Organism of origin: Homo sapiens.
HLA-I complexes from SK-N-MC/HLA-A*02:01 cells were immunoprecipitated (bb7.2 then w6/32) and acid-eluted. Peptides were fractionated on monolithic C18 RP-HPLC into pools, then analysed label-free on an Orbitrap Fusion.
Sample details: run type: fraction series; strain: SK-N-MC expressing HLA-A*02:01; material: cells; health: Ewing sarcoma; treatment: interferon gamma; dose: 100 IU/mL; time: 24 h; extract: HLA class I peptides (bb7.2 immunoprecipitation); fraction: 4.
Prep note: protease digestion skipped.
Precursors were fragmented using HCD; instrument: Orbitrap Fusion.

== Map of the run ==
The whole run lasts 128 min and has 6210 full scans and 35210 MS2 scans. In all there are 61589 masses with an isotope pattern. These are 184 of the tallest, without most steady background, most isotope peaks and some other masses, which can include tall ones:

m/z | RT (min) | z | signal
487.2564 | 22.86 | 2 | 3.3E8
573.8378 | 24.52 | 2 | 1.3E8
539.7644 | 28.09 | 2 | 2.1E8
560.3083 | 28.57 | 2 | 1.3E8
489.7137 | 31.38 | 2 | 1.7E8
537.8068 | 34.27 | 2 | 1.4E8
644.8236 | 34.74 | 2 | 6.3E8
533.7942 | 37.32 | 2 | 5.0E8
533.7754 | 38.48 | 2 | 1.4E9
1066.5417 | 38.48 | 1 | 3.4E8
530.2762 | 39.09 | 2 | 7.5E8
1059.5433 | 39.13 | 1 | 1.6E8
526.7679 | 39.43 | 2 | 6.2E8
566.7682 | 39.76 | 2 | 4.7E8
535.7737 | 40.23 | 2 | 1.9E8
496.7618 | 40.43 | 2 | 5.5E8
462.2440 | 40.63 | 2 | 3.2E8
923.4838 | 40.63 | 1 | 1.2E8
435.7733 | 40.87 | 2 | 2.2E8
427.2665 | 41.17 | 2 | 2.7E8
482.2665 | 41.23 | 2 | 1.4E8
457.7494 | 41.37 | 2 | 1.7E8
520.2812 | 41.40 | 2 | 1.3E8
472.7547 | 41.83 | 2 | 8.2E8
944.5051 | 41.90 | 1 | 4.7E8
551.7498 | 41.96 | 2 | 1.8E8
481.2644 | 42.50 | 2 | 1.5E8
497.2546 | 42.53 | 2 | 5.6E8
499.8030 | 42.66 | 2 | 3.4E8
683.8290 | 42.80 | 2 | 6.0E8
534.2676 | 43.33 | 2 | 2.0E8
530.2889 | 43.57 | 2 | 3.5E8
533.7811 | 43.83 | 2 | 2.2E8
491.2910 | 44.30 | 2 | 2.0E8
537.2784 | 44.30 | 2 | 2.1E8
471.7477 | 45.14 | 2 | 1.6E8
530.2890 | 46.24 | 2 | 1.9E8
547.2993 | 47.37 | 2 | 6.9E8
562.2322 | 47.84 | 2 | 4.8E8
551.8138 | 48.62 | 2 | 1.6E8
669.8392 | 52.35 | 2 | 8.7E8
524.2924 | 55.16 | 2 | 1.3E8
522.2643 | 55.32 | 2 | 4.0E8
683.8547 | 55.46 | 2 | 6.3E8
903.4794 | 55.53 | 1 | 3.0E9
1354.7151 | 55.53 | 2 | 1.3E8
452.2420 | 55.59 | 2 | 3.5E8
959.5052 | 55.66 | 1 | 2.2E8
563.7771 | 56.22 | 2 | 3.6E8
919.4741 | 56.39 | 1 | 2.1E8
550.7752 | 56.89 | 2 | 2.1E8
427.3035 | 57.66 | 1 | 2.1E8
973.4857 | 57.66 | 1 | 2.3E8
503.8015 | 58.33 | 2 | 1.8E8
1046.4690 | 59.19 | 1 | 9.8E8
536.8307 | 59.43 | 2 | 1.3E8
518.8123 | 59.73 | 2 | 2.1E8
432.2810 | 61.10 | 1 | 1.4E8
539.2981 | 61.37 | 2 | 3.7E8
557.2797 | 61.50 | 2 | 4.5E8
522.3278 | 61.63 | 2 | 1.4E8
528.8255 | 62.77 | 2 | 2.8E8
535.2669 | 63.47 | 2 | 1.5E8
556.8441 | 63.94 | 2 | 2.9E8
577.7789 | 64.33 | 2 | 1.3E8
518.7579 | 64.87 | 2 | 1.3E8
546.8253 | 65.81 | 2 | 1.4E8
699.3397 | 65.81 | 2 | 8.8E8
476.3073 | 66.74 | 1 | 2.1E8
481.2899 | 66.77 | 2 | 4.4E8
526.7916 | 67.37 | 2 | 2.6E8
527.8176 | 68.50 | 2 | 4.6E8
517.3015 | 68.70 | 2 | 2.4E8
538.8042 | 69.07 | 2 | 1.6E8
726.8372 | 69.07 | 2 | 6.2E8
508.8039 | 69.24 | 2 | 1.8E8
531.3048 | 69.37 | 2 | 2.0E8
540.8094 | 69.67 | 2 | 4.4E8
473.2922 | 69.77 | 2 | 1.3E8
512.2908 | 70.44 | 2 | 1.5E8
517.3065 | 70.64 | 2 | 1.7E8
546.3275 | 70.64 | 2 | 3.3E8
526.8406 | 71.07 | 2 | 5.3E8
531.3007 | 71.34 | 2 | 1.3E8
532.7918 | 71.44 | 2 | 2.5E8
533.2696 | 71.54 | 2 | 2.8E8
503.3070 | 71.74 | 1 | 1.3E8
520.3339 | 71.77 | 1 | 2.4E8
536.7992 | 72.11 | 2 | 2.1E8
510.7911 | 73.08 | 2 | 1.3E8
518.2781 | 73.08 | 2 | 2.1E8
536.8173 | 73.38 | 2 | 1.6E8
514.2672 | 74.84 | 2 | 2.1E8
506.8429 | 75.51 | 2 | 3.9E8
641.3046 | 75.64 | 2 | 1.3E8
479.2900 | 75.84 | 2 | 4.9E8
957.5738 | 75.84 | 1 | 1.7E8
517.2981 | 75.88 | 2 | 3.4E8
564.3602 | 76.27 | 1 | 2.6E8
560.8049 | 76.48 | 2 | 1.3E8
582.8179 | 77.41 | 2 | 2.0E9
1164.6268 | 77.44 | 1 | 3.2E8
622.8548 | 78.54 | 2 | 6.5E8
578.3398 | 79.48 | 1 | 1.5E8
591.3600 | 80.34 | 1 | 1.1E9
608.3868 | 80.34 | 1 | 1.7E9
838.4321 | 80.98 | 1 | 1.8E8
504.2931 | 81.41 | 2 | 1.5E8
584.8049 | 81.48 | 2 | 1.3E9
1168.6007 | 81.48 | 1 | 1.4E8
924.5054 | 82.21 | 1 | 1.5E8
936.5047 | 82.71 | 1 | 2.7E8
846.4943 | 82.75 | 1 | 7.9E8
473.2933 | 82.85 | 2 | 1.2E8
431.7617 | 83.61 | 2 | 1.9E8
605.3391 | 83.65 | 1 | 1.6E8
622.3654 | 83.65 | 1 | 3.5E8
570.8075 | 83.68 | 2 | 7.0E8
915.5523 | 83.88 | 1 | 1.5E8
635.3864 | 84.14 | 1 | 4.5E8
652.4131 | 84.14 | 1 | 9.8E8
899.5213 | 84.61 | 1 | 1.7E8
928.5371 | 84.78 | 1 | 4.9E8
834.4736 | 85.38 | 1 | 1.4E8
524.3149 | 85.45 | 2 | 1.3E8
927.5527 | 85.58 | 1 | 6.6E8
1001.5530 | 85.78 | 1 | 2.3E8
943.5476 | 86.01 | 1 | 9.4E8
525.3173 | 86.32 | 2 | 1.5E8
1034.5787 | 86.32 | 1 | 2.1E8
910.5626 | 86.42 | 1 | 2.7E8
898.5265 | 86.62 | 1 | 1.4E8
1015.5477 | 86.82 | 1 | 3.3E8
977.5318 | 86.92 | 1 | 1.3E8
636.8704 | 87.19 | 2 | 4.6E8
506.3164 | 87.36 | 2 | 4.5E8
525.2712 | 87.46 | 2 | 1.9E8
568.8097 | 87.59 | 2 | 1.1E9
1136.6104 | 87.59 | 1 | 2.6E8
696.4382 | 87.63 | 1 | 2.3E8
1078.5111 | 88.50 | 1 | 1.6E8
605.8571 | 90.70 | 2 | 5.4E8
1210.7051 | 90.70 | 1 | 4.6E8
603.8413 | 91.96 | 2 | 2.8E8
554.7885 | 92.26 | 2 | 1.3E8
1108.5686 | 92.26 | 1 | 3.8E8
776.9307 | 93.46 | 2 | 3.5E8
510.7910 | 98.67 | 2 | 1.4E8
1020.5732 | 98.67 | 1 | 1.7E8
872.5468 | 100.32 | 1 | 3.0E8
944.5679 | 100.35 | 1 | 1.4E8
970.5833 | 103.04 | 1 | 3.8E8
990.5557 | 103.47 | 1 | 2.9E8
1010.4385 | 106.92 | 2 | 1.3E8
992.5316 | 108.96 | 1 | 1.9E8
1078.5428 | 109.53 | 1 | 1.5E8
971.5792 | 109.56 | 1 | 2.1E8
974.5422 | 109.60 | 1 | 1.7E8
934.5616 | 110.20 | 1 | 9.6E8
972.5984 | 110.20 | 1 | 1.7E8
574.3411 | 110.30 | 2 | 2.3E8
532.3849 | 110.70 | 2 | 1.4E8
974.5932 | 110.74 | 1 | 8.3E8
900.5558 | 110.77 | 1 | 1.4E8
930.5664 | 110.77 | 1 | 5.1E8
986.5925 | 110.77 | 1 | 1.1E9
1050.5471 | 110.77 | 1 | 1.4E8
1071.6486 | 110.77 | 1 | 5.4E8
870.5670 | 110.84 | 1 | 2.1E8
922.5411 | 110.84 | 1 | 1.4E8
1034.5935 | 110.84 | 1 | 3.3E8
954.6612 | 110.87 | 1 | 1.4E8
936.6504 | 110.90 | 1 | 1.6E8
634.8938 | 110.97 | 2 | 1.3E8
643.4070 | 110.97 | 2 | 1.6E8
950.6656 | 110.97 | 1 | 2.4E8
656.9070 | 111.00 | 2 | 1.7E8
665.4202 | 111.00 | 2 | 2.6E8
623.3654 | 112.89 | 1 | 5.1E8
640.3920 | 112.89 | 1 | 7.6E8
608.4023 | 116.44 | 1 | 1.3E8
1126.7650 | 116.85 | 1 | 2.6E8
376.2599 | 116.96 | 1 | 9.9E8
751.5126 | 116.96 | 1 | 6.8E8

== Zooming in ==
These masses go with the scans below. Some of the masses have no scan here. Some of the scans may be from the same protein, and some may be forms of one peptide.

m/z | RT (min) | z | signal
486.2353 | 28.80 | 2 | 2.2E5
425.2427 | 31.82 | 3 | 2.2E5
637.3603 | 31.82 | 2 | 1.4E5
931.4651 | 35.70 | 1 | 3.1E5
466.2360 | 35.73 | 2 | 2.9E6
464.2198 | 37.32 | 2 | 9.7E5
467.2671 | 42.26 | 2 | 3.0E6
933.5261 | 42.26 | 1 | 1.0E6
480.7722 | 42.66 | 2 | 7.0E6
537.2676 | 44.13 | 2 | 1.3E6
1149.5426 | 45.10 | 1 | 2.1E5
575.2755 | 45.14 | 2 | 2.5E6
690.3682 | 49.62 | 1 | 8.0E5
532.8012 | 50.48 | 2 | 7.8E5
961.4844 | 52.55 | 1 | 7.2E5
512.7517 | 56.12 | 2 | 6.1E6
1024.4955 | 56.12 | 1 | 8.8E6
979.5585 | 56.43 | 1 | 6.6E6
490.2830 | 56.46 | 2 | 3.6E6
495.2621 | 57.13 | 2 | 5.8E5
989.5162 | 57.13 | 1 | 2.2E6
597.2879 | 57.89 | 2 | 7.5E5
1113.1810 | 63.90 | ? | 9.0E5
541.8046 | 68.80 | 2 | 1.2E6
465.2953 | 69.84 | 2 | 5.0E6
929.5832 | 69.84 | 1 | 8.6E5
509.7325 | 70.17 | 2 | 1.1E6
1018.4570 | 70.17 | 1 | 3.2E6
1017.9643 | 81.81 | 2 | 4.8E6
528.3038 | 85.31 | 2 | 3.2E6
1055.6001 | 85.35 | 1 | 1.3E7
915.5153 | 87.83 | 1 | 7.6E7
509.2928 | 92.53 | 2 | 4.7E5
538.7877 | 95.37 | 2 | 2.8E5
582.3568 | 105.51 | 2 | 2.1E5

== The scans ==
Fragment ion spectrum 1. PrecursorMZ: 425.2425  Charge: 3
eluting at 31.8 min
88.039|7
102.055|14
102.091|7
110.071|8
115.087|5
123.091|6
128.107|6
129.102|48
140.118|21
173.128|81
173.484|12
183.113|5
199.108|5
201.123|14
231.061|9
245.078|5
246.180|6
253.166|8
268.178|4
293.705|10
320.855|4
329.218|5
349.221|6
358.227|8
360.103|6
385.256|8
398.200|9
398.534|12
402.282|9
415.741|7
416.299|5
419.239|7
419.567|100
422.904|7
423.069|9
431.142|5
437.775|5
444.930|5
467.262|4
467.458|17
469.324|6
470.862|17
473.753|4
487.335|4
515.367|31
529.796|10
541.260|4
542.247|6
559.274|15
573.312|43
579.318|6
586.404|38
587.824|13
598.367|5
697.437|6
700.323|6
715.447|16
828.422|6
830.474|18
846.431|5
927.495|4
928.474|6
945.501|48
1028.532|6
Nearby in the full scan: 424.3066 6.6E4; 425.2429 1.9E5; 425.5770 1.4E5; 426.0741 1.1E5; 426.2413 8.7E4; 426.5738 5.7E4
Matched peaks:
246.180 → y2 +KV
402.282 → y3 +R
515.367 → y4 +L
586.404 → y5 +A
293.705 → y5++
715.447 → y6 +E
358.227 → y6++
830.474 → y7 +D
415.741 → y7++
945.501 → y8 +D
529.796 → y9++ +I
573.312 → y10++ +S
329.218 → b3 +KSI
559.274 → b5 +DD
1028.532 → b9
385.256 → y3-NH3
697.437 → y6-H2O
349.221 → y6-H2O++
927.495 → y8-H2O
928.474 → y8-NH3
199.108 → b2-NH3
541.260 → b5-H2O
542.247 → b5-NH3
419.239 → precursor-H2O+++
419.567 → precursor-NH3+++
173.128 → internal SI-CO
183.113 → internal SI-H2O
201.123 → internal SI
231.061 → internal DD
245.078 → internal DE
360.103 → internal DDE
431.142 → internal DDEA
469.324 → internal ALRK
88.039 → D immonium
102.055 → E immonium
Best hit: KSIDDEALRKV 0.99

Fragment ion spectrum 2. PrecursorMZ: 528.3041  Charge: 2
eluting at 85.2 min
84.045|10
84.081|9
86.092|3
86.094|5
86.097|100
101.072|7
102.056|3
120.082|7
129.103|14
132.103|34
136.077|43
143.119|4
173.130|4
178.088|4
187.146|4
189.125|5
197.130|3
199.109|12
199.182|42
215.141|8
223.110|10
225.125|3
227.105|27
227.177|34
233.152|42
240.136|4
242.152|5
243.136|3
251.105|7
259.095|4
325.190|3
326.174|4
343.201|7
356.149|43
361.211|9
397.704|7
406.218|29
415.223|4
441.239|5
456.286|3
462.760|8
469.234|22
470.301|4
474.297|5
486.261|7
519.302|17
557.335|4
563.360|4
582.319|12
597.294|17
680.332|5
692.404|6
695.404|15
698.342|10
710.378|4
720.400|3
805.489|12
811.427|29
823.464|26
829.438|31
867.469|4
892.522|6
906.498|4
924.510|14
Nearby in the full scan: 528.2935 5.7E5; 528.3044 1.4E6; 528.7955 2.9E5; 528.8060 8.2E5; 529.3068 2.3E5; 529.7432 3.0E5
Matched peaks:
132.103 → y1 +L
233.152 → y2 +T
361.211 → y3 +Q
474.297 → y4 +L
829.438 → y7 +PEE
227.177 → b2 +IL
582.319 → b5 +PEE
695.404 → b6 +L
823.464 → b7 +Q
924.510 → b8 +T
215.141 → y2-H2O
343.201 → y3-H2O
456.286 → y4-H2O
811.427 → y7-H2O
906.498 → b8-H2O
199.182 → a2
519.302 → precursor-H2O++
199.109 → internal PE-CO
225.125 → internal EL-H2O
227.105 → internal PE
242.152 → internal LQ
243.136 → internal EL
259.095 → internal EE
356.149 → internal PEE
469.234 → internal LPEE
597.294 → internal PEELQ
698.342 → internal PEELQT
84.045 → E-H2O immonium
86.097 → L/I immonium
101.072 → Q immonium
102.056 → E immonium
Best hit: ILPEELQTL 0.99
Probably mixed in: YSLEKVFGI/2 at m/z 528.29, with y2 189.125, b2 251.105, y5 563.360, y6 692.404, b6 720.400, y7 805.489, b7 867.469, y8 892.522

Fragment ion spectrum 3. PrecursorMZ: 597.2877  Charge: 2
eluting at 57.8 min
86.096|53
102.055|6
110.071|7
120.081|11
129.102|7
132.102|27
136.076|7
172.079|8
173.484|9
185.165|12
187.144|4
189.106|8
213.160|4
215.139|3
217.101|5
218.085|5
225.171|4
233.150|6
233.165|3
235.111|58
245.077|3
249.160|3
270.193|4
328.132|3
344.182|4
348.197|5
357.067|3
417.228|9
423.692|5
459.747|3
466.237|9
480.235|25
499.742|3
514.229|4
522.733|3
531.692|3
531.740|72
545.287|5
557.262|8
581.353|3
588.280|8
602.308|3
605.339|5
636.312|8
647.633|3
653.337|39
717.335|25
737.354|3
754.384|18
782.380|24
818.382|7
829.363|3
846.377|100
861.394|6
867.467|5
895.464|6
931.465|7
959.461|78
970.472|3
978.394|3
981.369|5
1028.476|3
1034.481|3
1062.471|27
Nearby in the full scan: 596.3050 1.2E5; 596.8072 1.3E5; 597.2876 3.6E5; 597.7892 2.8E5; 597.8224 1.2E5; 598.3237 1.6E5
Matched peaks:
132.102 → y1 +L
235.111 → y2 +C
348.197 → y3 +I
270.193 → b2 +RL
417.228 → b3 +M[+15.9949]
545.287 → b4 +Q
602.308 → b5 +G
717.335 → b6 +D
846.377 → b7 +E
423.692 → b7++
959.461 → b8 +I
480.235 → b8++
1062.471 → b9 +C
531.740 → b9++
217.101 → y2-H2O
653.337 → b6-CH4SO
782.380 → b7-CH4SO
895.464 → b8-CH4SO
522.733 → b9-H2O++
818.382 → a7
931.465 → a8
1034.481 → a9
588.280 → precursor-H2O++
245.077 → internal DE
86.096 → L/I immonium
102.055 → E immonium
Best hit: RLM[+15.9949]QGDEICL 0.99

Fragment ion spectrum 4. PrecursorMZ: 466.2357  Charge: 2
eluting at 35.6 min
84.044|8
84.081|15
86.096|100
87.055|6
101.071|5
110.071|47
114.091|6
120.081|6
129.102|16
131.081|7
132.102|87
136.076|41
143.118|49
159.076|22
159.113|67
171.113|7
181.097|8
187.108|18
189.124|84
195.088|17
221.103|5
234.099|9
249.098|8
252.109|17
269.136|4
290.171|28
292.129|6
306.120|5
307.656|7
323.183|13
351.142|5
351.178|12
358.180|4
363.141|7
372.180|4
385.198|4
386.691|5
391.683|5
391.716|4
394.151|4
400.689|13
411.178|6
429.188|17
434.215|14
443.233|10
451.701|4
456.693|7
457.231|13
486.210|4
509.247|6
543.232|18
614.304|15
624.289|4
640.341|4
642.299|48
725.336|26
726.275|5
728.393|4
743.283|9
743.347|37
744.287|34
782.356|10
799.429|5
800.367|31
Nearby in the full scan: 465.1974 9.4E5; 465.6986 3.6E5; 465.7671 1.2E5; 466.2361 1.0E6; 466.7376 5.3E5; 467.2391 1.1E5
Matched peaks:
132.102 → y1 +L
189.124 → y2 +G
290.171 → y3 +T
640.341 → y7
292.129 → b2 +YQ
429.188 → b3 +H
486.210 → b4 +G
543.232 → b5 +G
642.299 → b6 +V
743.347 → b7 +T
372.180 → b7++
800.367 → b8 +G
400.689 → b8++
114.091 → y1-H2O
171.113 → y2-H2O
411.178 → b3-H2O
624.289 → b6-H2O
725.336 → b7-H2O
782.356 → b8-H2O
391.683 → b8-H2O++
614.304 → a6
457.231 → precursor-H2O++
131.081 → internal TG-CO
159.076 → internal TG
195.088 → internal HG
252.109 → internal HGG
351.178 → internal HGGV
84.044 → Q-NH3 immonium
86.096 → L/I immonium
101.071 → Q immonium
110.071 → H immonium
136.076 → Y immonium
Best hit: YQHGGVTGL 0.99

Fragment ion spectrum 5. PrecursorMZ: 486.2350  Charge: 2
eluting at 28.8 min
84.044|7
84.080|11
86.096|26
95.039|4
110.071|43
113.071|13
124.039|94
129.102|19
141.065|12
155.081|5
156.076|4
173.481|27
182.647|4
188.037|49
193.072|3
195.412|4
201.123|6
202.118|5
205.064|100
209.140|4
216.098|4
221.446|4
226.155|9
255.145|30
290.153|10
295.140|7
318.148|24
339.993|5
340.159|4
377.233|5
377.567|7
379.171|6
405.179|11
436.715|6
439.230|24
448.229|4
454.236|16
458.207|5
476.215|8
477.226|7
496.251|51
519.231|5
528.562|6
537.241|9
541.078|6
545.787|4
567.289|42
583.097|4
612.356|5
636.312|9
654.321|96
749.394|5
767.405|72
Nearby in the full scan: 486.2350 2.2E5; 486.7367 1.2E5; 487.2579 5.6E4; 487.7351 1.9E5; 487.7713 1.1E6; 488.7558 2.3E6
Matched peaks:
255.145 → y2 +HV
439.230 → y4 +PS
496.251 → y5 +G
567.289 → y6 +A
654.321 → y7 +S
767.405 → y8 +I
205.064 → b2 +GM[+15.9949]
318.148 → b3 +I
405.179 → b4 +S
476.215 → b5 +A
636.312 → y7-H2O
749.394 → y8-H2O
141.065 → b2-CH4SO
458.207 → b5-H2O
290.153 → a3
454.236 → precursor-CH4SO++
477.226 → precursor-H2O++
155.081 → internal GP
201.123 → internal IS
216.098 → internal SAG
379.171 → internal GPSH
86.096 → L/I immonium
110.071 → H immonium
Best hit: GM[+15.9949]ISAGPSHV 0.99

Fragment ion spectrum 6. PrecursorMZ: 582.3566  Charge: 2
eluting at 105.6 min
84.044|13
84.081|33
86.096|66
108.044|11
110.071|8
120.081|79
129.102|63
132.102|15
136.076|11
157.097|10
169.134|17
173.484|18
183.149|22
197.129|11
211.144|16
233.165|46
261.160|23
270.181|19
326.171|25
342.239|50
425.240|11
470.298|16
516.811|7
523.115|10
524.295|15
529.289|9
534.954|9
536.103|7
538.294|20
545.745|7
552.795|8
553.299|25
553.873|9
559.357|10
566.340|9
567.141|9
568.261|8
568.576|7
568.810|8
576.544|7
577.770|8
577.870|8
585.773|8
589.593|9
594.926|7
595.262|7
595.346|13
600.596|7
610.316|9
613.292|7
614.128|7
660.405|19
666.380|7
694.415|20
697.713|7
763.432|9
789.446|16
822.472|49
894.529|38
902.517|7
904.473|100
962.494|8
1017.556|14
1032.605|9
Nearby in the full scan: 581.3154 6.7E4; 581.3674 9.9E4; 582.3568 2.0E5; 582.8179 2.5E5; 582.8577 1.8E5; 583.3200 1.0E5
Matched peaks:
132.102 → y1 +L
342.239 → y3 +PL
470.298 → y4 +Q
894.529 → y8
157.097 → b2 +GV
270.181 → b3 +L
595.346 → b6 +PVE
694.415 → b7 +V
822.472 → b8 +Q
1032.605 → b10 +PL
129.102 → a2
326.171 → internal PVE
425.240 → internal PVEV
553.299 → internal PVEVQ
84.044 → E-H2O immonium
86.096 → L/I immonium
Best hit: GVLPVEVQPLL 0.99
Probably mixed in: FLDETLRSLA/2 at m/z 582.82, with b2 261.160, y5 559.357, y6 660.405, y7 789.446, y8 904.473, b8 962.494, y9 1017.556

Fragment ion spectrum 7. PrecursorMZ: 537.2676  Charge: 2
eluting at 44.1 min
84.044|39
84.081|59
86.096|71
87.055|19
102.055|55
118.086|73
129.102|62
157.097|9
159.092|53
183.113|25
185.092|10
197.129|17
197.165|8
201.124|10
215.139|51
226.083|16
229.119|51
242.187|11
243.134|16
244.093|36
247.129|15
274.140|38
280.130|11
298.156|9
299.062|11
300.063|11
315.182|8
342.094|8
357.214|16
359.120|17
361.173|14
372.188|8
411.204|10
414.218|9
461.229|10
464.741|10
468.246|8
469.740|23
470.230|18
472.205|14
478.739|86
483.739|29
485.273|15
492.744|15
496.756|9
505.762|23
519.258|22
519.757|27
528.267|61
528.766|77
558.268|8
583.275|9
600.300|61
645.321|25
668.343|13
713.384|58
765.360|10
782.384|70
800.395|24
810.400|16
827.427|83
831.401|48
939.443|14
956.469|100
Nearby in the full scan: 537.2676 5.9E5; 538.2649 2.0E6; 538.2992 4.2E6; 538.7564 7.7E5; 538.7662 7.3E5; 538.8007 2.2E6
Matched peaks:
274.140 → y3 +PSA
645.321 → y6 +KEN
831.401 → y7 +W
243.134 → b2 +EL
800.395 → b6
492.744 → b8++ +PS
411.204 → b3-H2O
668.343 → b5-H2O
782.384 → b6-H2O
483.739 → b8-H2O++
102.055 → a1
215.139 → a2
528.267 → precursor-H2O++
372.188 → internal KEN
558.268 → internal WKEN
84.044 → E-H2O immonium
84.081 → K-NH3 immonium
86.096 → L/I immonium
87.055 → N immonium
159.092 → W immonium
528.766 → precursor-H2O++ iso1
Best hit: ELWKENPSA 0.99
Probably mixed in: KLDQDLNEV/2 at m/z 537.28, with y1 118.086, b2 242.187, y2 247.129, b3 357.214, y3 361.173, b4 485.273, b5 600.300, b6 713.384, b7 827.427, b8 956.469

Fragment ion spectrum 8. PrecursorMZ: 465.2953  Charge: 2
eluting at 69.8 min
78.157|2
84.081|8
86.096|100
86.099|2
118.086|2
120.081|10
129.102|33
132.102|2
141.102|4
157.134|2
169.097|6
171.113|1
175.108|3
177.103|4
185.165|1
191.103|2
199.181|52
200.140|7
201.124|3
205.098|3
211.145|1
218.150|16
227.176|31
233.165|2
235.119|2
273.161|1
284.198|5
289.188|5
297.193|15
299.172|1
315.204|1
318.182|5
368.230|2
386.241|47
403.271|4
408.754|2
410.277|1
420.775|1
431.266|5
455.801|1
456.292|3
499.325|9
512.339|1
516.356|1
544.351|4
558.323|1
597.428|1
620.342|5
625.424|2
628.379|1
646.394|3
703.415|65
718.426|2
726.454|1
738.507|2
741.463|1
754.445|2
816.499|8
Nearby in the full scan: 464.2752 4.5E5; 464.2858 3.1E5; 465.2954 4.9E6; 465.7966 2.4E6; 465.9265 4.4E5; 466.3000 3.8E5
Matched peaks:
218.150 → y2 +KA
289.188 → y3 +A
386.241 → y4 +P
499.325 → y5 +I
646.394 → y6 +F
703.415 → y7 +G
816.499 → y8 +L
408.754 → y8++
227.176 → b2 +LL
284.198 → b3 +G
431.266 → b4 +F
544.351 → b5 +I
420.775 → b8++ +PAK
200.140 → y2-H2O
201.124 → y2-NH3
368.230 → y4-H2O
199.181 → a2
403.271 → a4
516.356 → a5
456.292 → precursor-H2O++
141.102 → internal PA-CO
169.097 → internal PA
171.113 → internal LG
177.103 → internal GF-CO
205.098 → internal GF
211.145 → internal IP
297.193 → internal PAK
318.182 → internal LGF
410.277 → internal IPAK
84.081 → K-NH3 immonium
86.096 → L/I immonium
120.081 → F immonium
Best hit: LLGFIPAKA 0.99

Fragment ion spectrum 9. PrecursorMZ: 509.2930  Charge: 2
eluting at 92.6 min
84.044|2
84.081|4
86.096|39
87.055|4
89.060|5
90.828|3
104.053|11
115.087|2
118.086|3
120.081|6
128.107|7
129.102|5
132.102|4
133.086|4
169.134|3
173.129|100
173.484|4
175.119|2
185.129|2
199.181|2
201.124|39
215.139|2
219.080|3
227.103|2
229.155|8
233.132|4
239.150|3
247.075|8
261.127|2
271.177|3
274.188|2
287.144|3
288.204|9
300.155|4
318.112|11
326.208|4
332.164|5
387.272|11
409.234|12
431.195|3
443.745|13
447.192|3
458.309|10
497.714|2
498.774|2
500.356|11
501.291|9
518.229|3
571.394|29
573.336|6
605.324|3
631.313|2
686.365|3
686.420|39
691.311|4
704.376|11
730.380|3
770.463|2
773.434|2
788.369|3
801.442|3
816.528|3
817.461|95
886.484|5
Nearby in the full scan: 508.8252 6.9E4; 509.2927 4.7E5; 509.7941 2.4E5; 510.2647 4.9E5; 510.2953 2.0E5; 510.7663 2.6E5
Matched peaks:
132.102 → y1 +I
288.204 → y2 +R
387.272 → y3 +V
500.356 → y4 +L
571.394 → y5 +A
686.420 → y6 +D
817.461 → y7 +M
409.234 → y7++
201.124 → b2 +SI
332.164 → b3 +M
447.192 → b4 +D
518.229 → b5 +A
631.313 → b6 +L
730.380 → b7 +V
886.484 → b8 +R
443.745 → b8++
271.177 → y2-NH3
173.129 → a2
185.129 → internal AL
219.080 → internal MD-CO
247.075 → internal MD
300.155 → internal DAL
318.112 → internal MDA
431.195 → internal IMDA
86.096 → L/I immonium
104.053 → M immonium
Best hit: SIMDALVRI 0.99

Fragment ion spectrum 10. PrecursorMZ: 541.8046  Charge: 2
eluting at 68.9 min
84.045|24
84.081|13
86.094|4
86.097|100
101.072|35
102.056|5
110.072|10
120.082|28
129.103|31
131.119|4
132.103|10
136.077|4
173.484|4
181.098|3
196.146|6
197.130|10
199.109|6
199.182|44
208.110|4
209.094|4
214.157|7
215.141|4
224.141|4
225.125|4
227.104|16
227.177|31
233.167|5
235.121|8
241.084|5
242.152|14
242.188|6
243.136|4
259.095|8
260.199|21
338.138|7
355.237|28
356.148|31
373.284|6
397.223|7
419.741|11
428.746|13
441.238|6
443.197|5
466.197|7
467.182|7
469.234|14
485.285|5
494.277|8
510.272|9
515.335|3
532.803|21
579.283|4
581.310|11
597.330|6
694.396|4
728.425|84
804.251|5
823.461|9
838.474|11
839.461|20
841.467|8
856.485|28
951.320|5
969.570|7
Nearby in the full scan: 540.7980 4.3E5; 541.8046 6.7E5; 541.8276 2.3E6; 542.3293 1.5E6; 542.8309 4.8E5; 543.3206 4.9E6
Matched peaks:
132.103 → y1 +L
397.223 → y3 +HQ
494.277 → y4 +P
581.310 → y5 +S
694.396 → y6 +L
841.467 → y7 +F
242.152 → b2 +QL
823.461 → b7
243.136 → y2-NH3
224.141 → b2-H2O
225.125 → b2-NH3
485.285 → b4-NH3
101.072 → a1
214.157 → a2
532.803 → precursor-H2O++
84.045 → Q-NH3 immonium
86.097 → L/I immonium
110.072 → H immonium
120.082 → F immonium
Best hit: QLFLSPHQL 0.99
Probably mixed in: ILQPEEIKL/2 at m/z 541.83, with b2 227.177, y2 260.199, b3 355.237, y3 373.284, y6 728.425, y7 856.485, y8 969.570

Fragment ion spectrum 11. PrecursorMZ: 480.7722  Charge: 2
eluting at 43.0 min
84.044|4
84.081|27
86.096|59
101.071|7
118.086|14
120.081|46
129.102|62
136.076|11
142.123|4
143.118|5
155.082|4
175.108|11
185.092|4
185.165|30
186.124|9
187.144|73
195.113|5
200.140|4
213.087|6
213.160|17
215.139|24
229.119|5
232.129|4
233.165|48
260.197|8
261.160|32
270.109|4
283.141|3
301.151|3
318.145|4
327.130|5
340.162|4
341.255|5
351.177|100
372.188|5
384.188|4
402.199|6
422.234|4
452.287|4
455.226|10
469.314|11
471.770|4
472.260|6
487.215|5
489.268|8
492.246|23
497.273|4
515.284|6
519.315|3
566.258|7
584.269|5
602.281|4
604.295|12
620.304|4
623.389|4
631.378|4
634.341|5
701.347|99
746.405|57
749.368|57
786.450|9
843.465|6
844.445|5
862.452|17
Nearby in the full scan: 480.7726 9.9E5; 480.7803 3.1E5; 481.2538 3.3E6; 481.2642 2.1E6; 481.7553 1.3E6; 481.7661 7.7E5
Matched peaks:
118.086 → y1 +V
232.129 → y2 +N
631.378 → y6
746.405 → y7 +D
215.139 → b2 +TI
515.284 → b5 +DGK
843.465 → b8 +TIN
422.234 → b8++
497.273 → b5-H2O
187.144 → a2
471.770 → precursor-H2O++
472.260 → precursor-NH3++
301.151 → internal DGK
402.199 → internal DGKT
84.081 → K-NH3 immonium
86.096 → L/I immonium
Best hit: TIDGKTINV 0.98
Probably mixed in: VLDDSTAKL/2 at m/z 481.26, with b2 213.160, y2 260.197, y5 519.315, y6 634.341, y7 749.368, y8 862.452

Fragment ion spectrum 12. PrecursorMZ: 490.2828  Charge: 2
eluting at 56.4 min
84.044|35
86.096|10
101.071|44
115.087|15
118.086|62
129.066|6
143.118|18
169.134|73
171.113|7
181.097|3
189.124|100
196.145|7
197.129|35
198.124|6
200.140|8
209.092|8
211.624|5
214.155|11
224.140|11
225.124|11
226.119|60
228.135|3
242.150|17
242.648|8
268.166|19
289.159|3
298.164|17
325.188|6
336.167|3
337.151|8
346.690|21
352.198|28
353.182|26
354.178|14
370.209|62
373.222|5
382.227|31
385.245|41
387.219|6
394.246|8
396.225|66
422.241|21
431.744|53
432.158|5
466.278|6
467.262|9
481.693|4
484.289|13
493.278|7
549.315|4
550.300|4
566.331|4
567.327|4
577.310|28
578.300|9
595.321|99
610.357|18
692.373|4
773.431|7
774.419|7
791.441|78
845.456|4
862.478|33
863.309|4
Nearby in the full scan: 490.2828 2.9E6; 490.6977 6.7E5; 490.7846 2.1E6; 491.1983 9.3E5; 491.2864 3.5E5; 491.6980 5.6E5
Matched peaks:
118.086 → y1 +V
189.124 → y2 +A
385.245 → y4 +PV
610.357 → y6 +PQ
242.150 → b2 +QL
370.209 → b3 +Q
467.262 → b4 +P
595.321 → b5 +Q
692.373 → b6 +P
791.441 → b7 +V
862.478 → b8 +A
171.113 → y2-H2O
224.140 → b2-H2O
225.124 → b2-NH3
352.198 → b3-H2O
353.182 → b3-NH3
577.310 → b5-H2O
773.431 → b7-H2O
774.419 → b7-NH3
845.456 → b8-NH3
101.071 → a1
214.155 → a2
567.327 → a5
169.134 → internal PV-CO
197.129 → internal PV
198.124 → internal QP-CO
226.119 → internal QP
268.166 → internal PVA
325.188 → internal QPV
354.178 → internal QPQ
396.225 → internal QPVA
422.241 → internal PQPV
493.278 → internal PQPVA
84.044 → Q-NH3 immonium
86.096 → L/I immonium
Best hit: QLQPQPVAV 0.99

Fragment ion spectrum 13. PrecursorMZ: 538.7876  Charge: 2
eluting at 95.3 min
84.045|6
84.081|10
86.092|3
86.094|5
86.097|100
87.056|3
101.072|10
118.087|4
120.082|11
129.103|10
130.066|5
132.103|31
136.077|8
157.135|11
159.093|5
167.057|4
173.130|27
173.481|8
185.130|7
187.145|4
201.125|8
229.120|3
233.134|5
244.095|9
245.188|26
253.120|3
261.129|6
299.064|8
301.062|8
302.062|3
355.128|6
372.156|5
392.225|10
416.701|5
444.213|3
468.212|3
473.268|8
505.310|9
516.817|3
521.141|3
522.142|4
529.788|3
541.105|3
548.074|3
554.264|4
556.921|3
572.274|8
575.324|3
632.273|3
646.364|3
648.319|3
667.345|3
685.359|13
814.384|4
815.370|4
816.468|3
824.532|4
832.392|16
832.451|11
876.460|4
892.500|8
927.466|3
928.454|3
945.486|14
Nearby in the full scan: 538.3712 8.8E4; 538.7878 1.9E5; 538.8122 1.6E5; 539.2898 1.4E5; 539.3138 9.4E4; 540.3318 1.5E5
Matched peaks:
132.103 → y1 +L
245.188 → y2 +L
392.225 → y3 +M[+15.9949]
505.310 → y4 +L
876.460 → y7 +QDQ
201.125 → b2 +SL
444.213 → b4 +QD
572.274 → b5 +Q
685.359 → b6 +L
832.392 → b7 +M[+15.9949]
945.486 → b8 +L
554.264 → b5-H2O
667.345 → b6-H2O
814.384 → b7-H2O
815.370 → b7-NH3
927.466 → b8-H2O
928.454 → b8-NH3
173.130 → a2
529.788 → precursor-H2O++
233.134 → internal LM[+15.9949]-CO
244.095 → internal QD
261.129 → internal LM[+15.9949]
372.156 → internal QDQ
84.045 → Q-NH3 immonium
86.097 → L/I immonium
101.072 → Q immonium
Best hit: SLQDQLM[+15.9949]LL 0.99

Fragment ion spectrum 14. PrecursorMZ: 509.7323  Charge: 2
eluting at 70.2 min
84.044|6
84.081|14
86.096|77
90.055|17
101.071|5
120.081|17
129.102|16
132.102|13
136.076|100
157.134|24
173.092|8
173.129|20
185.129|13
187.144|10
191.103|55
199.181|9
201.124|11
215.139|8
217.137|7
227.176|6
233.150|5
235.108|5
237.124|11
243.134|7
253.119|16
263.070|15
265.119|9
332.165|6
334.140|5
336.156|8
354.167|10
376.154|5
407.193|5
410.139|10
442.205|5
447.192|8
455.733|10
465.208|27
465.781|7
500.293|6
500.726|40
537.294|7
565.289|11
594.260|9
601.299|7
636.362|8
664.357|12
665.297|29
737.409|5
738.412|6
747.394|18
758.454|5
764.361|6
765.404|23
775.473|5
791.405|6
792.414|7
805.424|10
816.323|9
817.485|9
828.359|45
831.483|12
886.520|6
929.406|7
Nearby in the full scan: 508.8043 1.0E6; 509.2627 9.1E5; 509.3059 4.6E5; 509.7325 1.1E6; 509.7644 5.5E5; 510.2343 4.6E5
Matched peaks:
90.055 → y1 +A
191.103 → y2 +T
354.167 → y3 +Y
185.129 → b2 +AL
332.165 → b3 +M[+15.9949]
447.192 → b4 +D
594.260 → b5 +F
665.297 → b6 +A
828.359 → b7 +Y
929.406 → b8 +T
173.092 → y2-H2O
336.156 → y3-H2O
407.193 → y4-H2O
816.323 → y7-H2O
601.299 → b6-CH4SO
764.361 → b7-CH4SO
157.134 → a2
500.726 → precursor-H2O++
235.108 → internal AY
237.124 → internal YT-CO
263.070 → internal M[+15.9949]D
265.119 → internal YT
334.140 → internal DFA
376.154 → internal LM[+15.9949]D
410.139 → internal M[+15.9949]DF
86.096 → L/I immonium
120.081 → F immonium
136.076 → Y immonium
Best hit: ALM[+15.9949]DFAYTA 0.99

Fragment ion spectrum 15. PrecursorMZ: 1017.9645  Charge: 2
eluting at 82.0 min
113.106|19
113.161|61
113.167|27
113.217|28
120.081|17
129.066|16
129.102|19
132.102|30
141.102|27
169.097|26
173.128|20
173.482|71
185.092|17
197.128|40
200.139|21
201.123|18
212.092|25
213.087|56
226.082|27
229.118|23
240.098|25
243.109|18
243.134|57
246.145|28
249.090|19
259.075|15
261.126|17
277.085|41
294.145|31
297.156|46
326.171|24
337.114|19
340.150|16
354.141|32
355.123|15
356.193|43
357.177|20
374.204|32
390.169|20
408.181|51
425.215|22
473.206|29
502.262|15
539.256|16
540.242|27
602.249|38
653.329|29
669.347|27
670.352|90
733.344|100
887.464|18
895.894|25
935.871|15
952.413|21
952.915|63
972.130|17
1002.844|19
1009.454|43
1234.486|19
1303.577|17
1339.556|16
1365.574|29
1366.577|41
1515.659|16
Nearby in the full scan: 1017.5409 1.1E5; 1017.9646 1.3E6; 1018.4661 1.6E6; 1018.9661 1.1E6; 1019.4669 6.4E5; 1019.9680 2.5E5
Matched peaks: no assignments
Best hit: no confident match

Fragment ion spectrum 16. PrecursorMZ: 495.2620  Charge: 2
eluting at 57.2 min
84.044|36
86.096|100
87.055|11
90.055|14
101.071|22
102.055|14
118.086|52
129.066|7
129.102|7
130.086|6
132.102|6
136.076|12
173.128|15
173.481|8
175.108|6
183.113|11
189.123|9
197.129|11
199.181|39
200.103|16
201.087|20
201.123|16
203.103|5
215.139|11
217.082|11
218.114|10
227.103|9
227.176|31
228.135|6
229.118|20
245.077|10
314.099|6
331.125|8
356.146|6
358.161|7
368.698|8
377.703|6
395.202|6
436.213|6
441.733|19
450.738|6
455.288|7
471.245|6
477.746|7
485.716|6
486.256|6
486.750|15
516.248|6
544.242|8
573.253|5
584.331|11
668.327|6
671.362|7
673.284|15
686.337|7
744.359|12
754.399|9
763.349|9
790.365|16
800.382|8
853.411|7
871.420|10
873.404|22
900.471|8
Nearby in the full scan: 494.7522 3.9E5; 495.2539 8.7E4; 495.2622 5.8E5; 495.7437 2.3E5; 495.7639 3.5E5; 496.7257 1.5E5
Matched peaks:
90.055 → y1 +A
218.114 → y2 +Q
763.349 → y7
227.176 → b2 +IL
455.288 → b4 +ID
584.331 → b5 +E
671.362 → b6 +S
900.471 → b8 +TQ
200.103 → y2-H2O
201.087 → y2-NH3
754.399 → b7-H2O
199.181 → a2
486.256 → precursor-H2O++
486.750 → precursor-NH3++
358.161 → internal IDE
471.245 → internal LIDE
84.044 → E-H2O immonium
86.096 → L/I immonium
101.071 → Q immonium
102.055 → E immonium
Best hit: ILIDESTQA 0.99

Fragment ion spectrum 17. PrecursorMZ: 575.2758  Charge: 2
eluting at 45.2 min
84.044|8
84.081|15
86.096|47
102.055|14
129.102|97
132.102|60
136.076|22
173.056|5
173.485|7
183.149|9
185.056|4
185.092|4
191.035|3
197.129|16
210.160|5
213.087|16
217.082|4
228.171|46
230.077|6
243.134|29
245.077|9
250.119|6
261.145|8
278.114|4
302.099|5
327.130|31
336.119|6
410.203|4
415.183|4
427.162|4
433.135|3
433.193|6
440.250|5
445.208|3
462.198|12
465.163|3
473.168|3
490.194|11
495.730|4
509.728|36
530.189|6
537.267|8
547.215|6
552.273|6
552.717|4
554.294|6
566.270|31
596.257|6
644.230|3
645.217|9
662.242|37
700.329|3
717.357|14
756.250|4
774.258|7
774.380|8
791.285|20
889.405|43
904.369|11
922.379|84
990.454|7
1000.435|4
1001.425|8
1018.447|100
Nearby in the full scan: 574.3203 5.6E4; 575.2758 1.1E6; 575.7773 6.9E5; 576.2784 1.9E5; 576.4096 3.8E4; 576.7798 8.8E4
Matched peaks:
132.102 → y1 +I
261.145 → y2 +E
433.193 → y4 +GD
596.257 → y5 +Y
922.379 → y8 +PDN
228.171 → b2 +KV
440.250 → b4 +PD
554.294 → b5 +N
717.357 → b6 +Y
774.380 → b7 +G
889.405 → b8 +D
445.208 → b8++
1018.447 → b9 +E
509.728 → b9++
243.134 → y2-H2O
415.183 → y4-H2O
904.369 → y8-H2O
210.160 → b2-H2O
537.267 → b5-NH3
700.329 → b6-NH3
1000.435 → b9-H2O
1001.425 → b9-NH3
990.454 → a9
566.270 → precursor-H2O++
173.056 → internal GD
185.092 → internal PD-CO
197.129 → internal VP
213.087 → internal PD
217.082 → internal DE-CO
230.077 → internal DN
245.077 → internal DE
250.119 → internal NY-CO
278.114 → internal NY
302.099 → internal GDE
327.130 → internal PDN
336.119 → internal YGD
465.163 → internal YGDE
490.194 → internal PDNY
547.215 → internal PDNYG
662.242 → internal PDNYGD
84.044 → E-H2O immonium
84.081 → K-NH3 immonium
86.096 → L/I immonium
102.055 → E immonium
136.076 → Y immonium
Best hit: KVPDNYGDEI 0.99

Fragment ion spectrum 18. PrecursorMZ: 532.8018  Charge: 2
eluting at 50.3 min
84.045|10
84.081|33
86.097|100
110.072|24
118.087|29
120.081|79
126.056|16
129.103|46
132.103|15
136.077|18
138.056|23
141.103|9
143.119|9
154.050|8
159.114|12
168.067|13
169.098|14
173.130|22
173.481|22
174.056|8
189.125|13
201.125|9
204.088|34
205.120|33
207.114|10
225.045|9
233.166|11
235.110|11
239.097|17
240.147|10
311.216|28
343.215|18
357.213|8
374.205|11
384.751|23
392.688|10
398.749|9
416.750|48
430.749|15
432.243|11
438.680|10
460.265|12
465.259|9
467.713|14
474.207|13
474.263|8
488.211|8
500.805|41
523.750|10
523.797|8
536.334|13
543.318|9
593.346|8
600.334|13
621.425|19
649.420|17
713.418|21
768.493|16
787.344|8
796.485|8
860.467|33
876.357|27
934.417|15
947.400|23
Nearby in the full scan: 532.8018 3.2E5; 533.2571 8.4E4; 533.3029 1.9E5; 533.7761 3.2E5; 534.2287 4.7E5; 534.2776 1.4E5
Matched peaks:
118.087 → y1 +V
205.120 → y2 +S
432.243 → b3 +RM[+15.9949]K
600.334 → b5 +PA
713.418 → b6 +L
357.213 → b6++
430.749 → b7++ +F
474.263 → b8++ +S
240.147 → b2-CH4SO
536.334 → b5-CH4SO
649.420 → b6-CH4SO
796.485 → b7-CH4SO
465.259 → b8-H2O++
500.805 → precursor-CH4SO++
523.797 → precursor-H2O++
84.081 → K-NH3 immonium
86.097 → L/I immonium
120.081 → F immonium
Best hit: RM[+15.9949]KPALFSV 0.95

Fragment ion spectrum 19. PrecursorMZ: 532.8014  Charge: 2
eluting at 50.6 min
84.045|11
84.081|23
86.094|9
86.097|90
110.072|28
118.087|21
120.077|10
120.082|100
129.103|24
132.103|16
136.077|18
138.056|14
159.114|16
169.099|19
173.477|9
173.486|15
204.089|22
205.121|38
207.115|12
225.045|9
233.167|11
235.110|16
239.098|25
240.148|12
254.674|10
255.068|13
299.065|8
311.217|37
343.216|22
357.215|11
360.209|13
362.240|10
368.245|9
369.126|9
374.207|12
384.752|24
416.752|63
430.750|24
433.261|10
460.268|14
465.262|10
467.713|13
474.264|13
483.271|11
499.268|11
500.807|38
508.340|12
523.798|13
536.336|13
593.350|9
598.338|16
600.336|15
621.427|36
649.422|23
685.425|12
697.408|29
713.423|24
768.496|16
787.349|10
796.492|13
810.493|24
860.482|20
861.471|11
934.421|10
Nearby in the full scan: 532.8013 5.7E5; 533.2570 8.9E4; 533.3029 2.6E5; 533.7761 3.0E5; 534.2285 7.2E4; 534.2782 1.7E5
The same precursor as scan 18 and at about the same time. Recurring here: that scan's b5, b6, b6++, b7++, b8++, y1 and y2.
Matched peaks:
118.087 → y1 +V
205.121 → y2 +S
600.336 → b5
713.423 → b6 +L
357.215 → b6++
860.482 → b7 +F
430.750 → b7++
474.264 → b8++ +S
240.148 → b2-CH4SO
368.245 → b3-CH4SO
536.336 → b5-CH4SO
649.422 → b6-CH4SO
796.492 → b7-CH4SO
465.262 → b8-H2O++
685.425 → a6
500.807 → precursor-CH4SO++
523.798 → precursor-H2O++
84.081 → K-NH3 immonium
86.097 → L/I immonium
120.082 → F immonium
Best hit: RM[+15.9949]KPALFSV 0.99

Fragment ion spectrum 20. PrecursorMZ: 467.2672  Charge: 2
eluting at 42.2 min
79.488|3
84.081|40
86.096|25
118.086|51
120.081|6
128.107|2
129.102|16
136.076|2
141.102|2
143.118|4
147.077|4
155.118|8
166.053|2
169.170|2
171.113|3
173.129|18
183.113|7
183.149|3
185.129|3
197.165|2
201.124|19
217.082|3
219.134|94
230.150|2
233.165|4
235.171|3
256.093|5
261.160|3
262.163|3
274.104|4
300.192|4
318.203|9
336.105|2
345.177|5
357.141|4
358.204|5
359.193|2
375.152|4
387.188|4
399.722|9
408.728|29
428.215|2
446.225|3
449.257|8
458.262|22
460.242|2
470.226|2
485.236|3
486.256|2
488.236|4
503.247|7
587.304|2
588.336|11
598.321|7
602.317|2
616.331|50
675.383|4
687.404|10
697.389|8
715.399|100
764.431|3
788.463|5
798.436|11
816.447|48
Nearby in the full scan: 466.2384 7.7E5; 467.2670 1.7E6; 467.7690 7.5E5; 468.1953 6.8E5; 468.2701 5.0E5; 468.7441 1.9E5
Matched peaks:
118.086 → y1 +V
219.134 → y2 +T
318.203 → y3 +V
230.150 → b2 +KT
345.177 → b3 +D
446.225 → b4 +T
503.247 → b5 +G
616.331 → b6 +I
715.399 → b7 +V
358.204 → b7++
816.447 → b8 +T
408.728 → b8++
201.124 → y2-H2O
300.192 → y3-H2O
428.215 → b4-H2O
485.236 → b5-H2O
598.321 → b6-H2O
697.389 → b7-H2O
798.436 → b8-H2O
399.722 → b8-H2O++
588.336 → a6
687.404 → a7
458.262 → precursor-H2O++
143.118 → internal GI-CO
171.113 → internal GI
217.082 → internal TD
256.093 → internal DTG-H2O
274.104 → internal DTG
375.152 → internal TDTG
387.188 → internal DTGI
84.081 → K-NH3 immonium
86.096 → L/I immonium
Best hit: KTDTGIVTV 0.99

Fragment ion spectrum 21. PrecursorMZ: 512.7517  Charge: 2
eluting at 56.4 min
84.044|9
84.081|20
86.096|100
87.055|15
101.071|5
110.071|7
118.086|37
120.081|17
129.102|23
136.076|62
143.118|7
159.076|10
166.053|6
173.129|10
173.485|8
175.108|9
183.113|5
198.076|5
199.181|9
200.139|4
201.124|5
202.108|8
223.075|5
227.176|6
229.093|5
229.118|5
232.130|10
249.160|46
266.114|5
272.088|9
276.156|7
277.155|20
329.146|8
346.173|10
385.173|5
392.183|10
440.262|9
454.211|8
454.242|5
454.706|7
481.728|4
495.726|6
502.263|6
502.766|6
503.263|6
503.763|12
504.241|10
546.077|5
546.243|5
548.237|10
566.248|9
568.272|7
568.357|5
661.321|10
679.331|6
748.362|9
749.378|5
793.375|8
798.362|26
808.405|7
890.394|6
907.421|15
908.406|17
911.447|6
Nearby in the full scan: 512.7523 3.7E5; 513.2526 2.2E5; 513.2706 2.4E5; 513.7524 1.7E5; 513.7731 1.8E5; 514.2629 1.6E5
Matched peaks:
118.086 → y1 +V
232.130 → y2 +N
346.173 → y3 +N
277.155 → b2 +YI
392.183 → b3 +D
566.248 → b5 +SS
679.331 → b6 +I
793.375 → b7 +N
907.421 → b8 +N
329.146 → y3-NH3
548.237 → b5-H2O
661.321 → b6-H2O
890.394 → b8-NH3
249.160 → a2
504.241 → precursor-NH3++
173.129 → internal SI-CO
183.113 → internal SI-H2O
201.124 → internal SI
229.093 → internal NN
229.118 → internal ID
86.096 → L/I immonium
87.055 → N immonium
136.076 → Y immonium
Best hit: YIDSSINNV 0.99

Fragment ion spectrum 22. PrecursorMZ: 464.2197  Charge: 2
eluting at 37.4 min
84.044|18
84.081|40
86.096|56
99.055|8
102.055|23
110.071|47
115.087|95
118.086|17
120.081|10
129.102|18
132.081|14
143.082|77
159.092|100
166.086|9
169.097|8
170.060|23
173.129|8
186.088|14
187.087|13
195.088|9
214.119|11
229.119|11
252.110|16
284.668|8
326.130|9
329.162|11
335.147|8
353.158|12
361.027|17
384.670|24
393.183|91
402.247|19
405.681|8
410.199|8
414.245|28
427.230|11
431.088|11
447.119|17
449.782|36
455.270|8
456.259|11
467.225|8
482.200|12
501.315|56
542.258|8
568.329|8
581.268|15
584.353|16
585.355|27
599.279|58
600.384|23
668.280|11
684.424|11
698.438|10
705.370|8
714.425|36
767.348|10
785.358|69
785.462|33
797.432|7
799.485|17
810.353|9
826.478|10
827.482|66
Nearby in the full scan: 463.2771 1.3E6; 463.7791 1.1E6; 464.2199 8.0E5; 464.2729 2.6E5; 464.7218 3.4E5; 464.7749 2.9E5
Matched peaks:
118.086 → y1 +V
542.258 → y5
599.279 → y6 +G
785.358 → y7 +W
393.183 → y7++
143.082 → b2 +AA
329.162 → b3 +W
810.353 → b8
405.681 → b8++
229.119 → y2-H2O
467.225 → y4-H2O
581.268 → y6-H2O
767.348 → y7-H2O
115.087 → a2
195.088 → internal GH
252.110 → internal GGH
353.158 → internal GGHT
84.044 → E-H2O immonium
102.055 → E immonium
110.071 → H immonium
159.092 → W immonium
Best hit: AAWGGHTEV 0.98

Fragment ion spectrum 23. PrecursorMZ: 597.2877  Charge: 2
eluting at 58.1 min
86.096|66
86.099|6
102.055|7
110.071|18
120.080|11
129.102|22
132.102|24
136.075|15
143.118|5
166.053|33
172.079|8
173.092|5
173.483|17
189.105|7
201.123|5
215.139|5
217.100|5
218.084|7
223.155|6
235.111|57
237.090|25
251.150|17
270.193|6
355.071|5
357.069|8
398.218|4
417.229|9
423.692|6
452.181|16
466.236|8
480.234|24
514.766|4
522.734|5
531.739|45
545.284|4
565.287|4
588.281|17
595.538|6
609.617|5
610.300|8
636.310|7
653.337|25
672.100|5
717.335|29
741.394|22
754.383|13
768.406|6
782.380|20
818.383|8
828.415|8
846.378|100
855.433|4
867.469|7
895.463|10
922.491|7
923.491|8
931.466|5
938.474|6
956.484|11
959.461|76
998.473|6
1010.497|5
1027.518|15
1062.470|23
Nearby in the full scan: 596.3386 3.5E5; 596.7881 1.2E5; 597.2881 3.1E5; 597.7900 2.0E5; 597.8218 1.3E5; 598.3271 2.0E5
The same precursor as scan 3 and at about the same time. The peaks in common include that scan's b7, b7++, b8, b8++, b9, b9++, y1 and y2.
Matched peaks:
132.102 → y1 +L
235.111 → y2 +C
270.193 → b2 +RL
417.229 → b3 +M[+15.9949]
545.284 → b4 +Q
717.335 → b6 +GD
846.378 → b7 +E
423.692 → b7++
959.461 → b8 +I
480.234 → b8++
1062.470 → b9 +C
531.739 → b9++
217.100 → y2-H2O
653.337 → b6-CH4SO
782.380 → b7-CH4SO
895.463 → b8-CH4SO
998.473 → b9-CH4SO
522.734 → b9-H2O++
818.383 → a7
931.466 → a8
565.287 → precursor-CH4SO++
588.281 → precursor-H2O++
86.096 → L/I immonium
102.055 → E immonium
Best hit: RLM[+15.9949]QGDEICL 0.99

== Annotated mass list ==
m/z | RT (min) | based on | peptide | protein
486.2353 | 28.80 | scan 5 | GM[+15.9949]ISAGPSHV | UPF1
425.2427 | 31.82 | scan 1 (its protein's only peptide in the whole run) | KSIDDEALRKV | MTMR9 (rests on one peptide)
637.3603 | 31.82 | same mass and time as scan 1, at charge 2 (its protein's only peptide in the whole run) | KSIDDEALRKV | MTMR9 (rests on one peptide)
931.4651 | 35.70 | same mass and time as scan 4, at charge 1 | YQHGGVTGL | UPF1
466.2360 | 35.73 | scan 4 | YQHGGVTGL | UPF1
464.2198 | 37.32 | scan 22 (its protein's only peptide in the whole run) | AAWGGHTEV | ANKRD50 (rests on one peptide)
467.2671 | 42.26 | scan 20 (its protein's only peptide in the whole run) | KTDTGIVTV | BOD1L1 (rests on one peptide)
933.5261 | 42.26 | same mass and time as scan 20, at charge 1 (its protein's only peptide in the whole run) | KTDTGIVTV | BOD1L1 (rests on one peptide)
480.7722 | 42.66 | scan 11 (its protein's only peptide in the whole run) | TIDGKTINV | RBM10 (rests on one peptide)
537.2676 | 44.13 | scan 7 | ELWKENPSA | UPF1
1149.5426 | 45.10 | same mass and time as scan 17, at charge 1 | KVPDNYGDEI | UPF1
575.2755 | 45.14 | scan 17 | KVPDNYGDEI | UPF1
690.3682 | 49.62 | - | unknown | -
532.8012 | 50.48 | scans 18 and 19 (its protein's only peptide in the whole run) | RM[+15.9949]KPALFSV | PBX2 (or a close relative) (rests on one peptide)
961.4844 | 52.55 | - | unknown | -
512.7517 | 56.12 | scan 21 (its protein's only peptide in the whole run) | YIDSSINNV | AAK1 (rests on one peptide)
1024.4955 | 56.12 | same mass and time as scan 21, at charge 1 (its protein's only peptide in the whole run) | YIDSSINNV | AAK1 (rests on one peptide)
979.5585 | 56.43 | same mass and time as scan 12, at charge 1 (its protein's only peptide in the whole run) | QLQPQPVAV | TMEM165 (rests on one peptide)
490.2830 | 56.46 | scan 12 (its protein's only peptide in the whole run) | QLQPQPVAV | TMEM165 (rests on one peptide)
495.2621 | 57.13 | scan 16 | ILIDESTQA | UPF1
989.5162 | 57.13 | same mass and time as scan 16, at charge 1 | ILIDESTQA | UPF1
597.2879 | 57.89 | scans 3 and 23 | RLM[+15.9949]QGDEICL | UPF1
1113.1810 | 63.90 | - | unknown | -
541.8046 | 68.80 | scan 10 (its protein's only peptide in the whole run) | QLFLSPHQL | ZNF574 (rests on one peptide)
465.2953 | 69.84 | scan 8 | LLGFIPAKA | UPF1
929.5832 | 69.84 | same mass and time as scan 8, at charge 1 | LLGFIPAKA | UPF1
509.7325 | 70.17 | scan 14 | ALM[+15.9949]DFAYTA | ZBTB7A
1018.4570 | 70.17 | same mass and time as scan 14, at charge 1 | ALM[+15.9949]DFAYTA | ZBTB7A
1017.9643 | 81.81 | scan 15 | unknown | -
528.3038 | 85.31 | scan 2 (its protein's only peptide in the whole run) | ILPEELQTL | ZKSCAN8 (rests on one peptide)
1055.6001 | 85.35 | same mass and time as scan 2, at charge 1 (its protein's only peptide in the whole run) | ILPEELQTL | ZKSCAN8 (rests on one peptide)
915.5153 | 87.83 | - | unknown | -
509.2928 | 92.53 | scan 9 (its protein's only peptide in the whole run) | SIMDALVRI | TRIM46 (rests on one peptide)
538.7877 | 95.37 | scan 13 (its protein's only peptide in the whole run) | SLQDQLM[+15.9949]LL | NR2E1 (rests on one peptide)
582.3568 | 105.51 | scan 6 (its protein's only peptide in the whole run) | GVLPVEVQPLL | HELQ (rests on one peptide)

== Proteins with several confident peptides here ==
- Scans 3, 4, 5, 7, 8, 16, 17 and 23: 7 peptides of Regulator of nonsense transcripts 1 (UPF1, Q92900). These scans cover residues 193-201, 267-275, 366-375, 393-402, 644-652, 978-987 and 1118-1126 of its 1129 residues.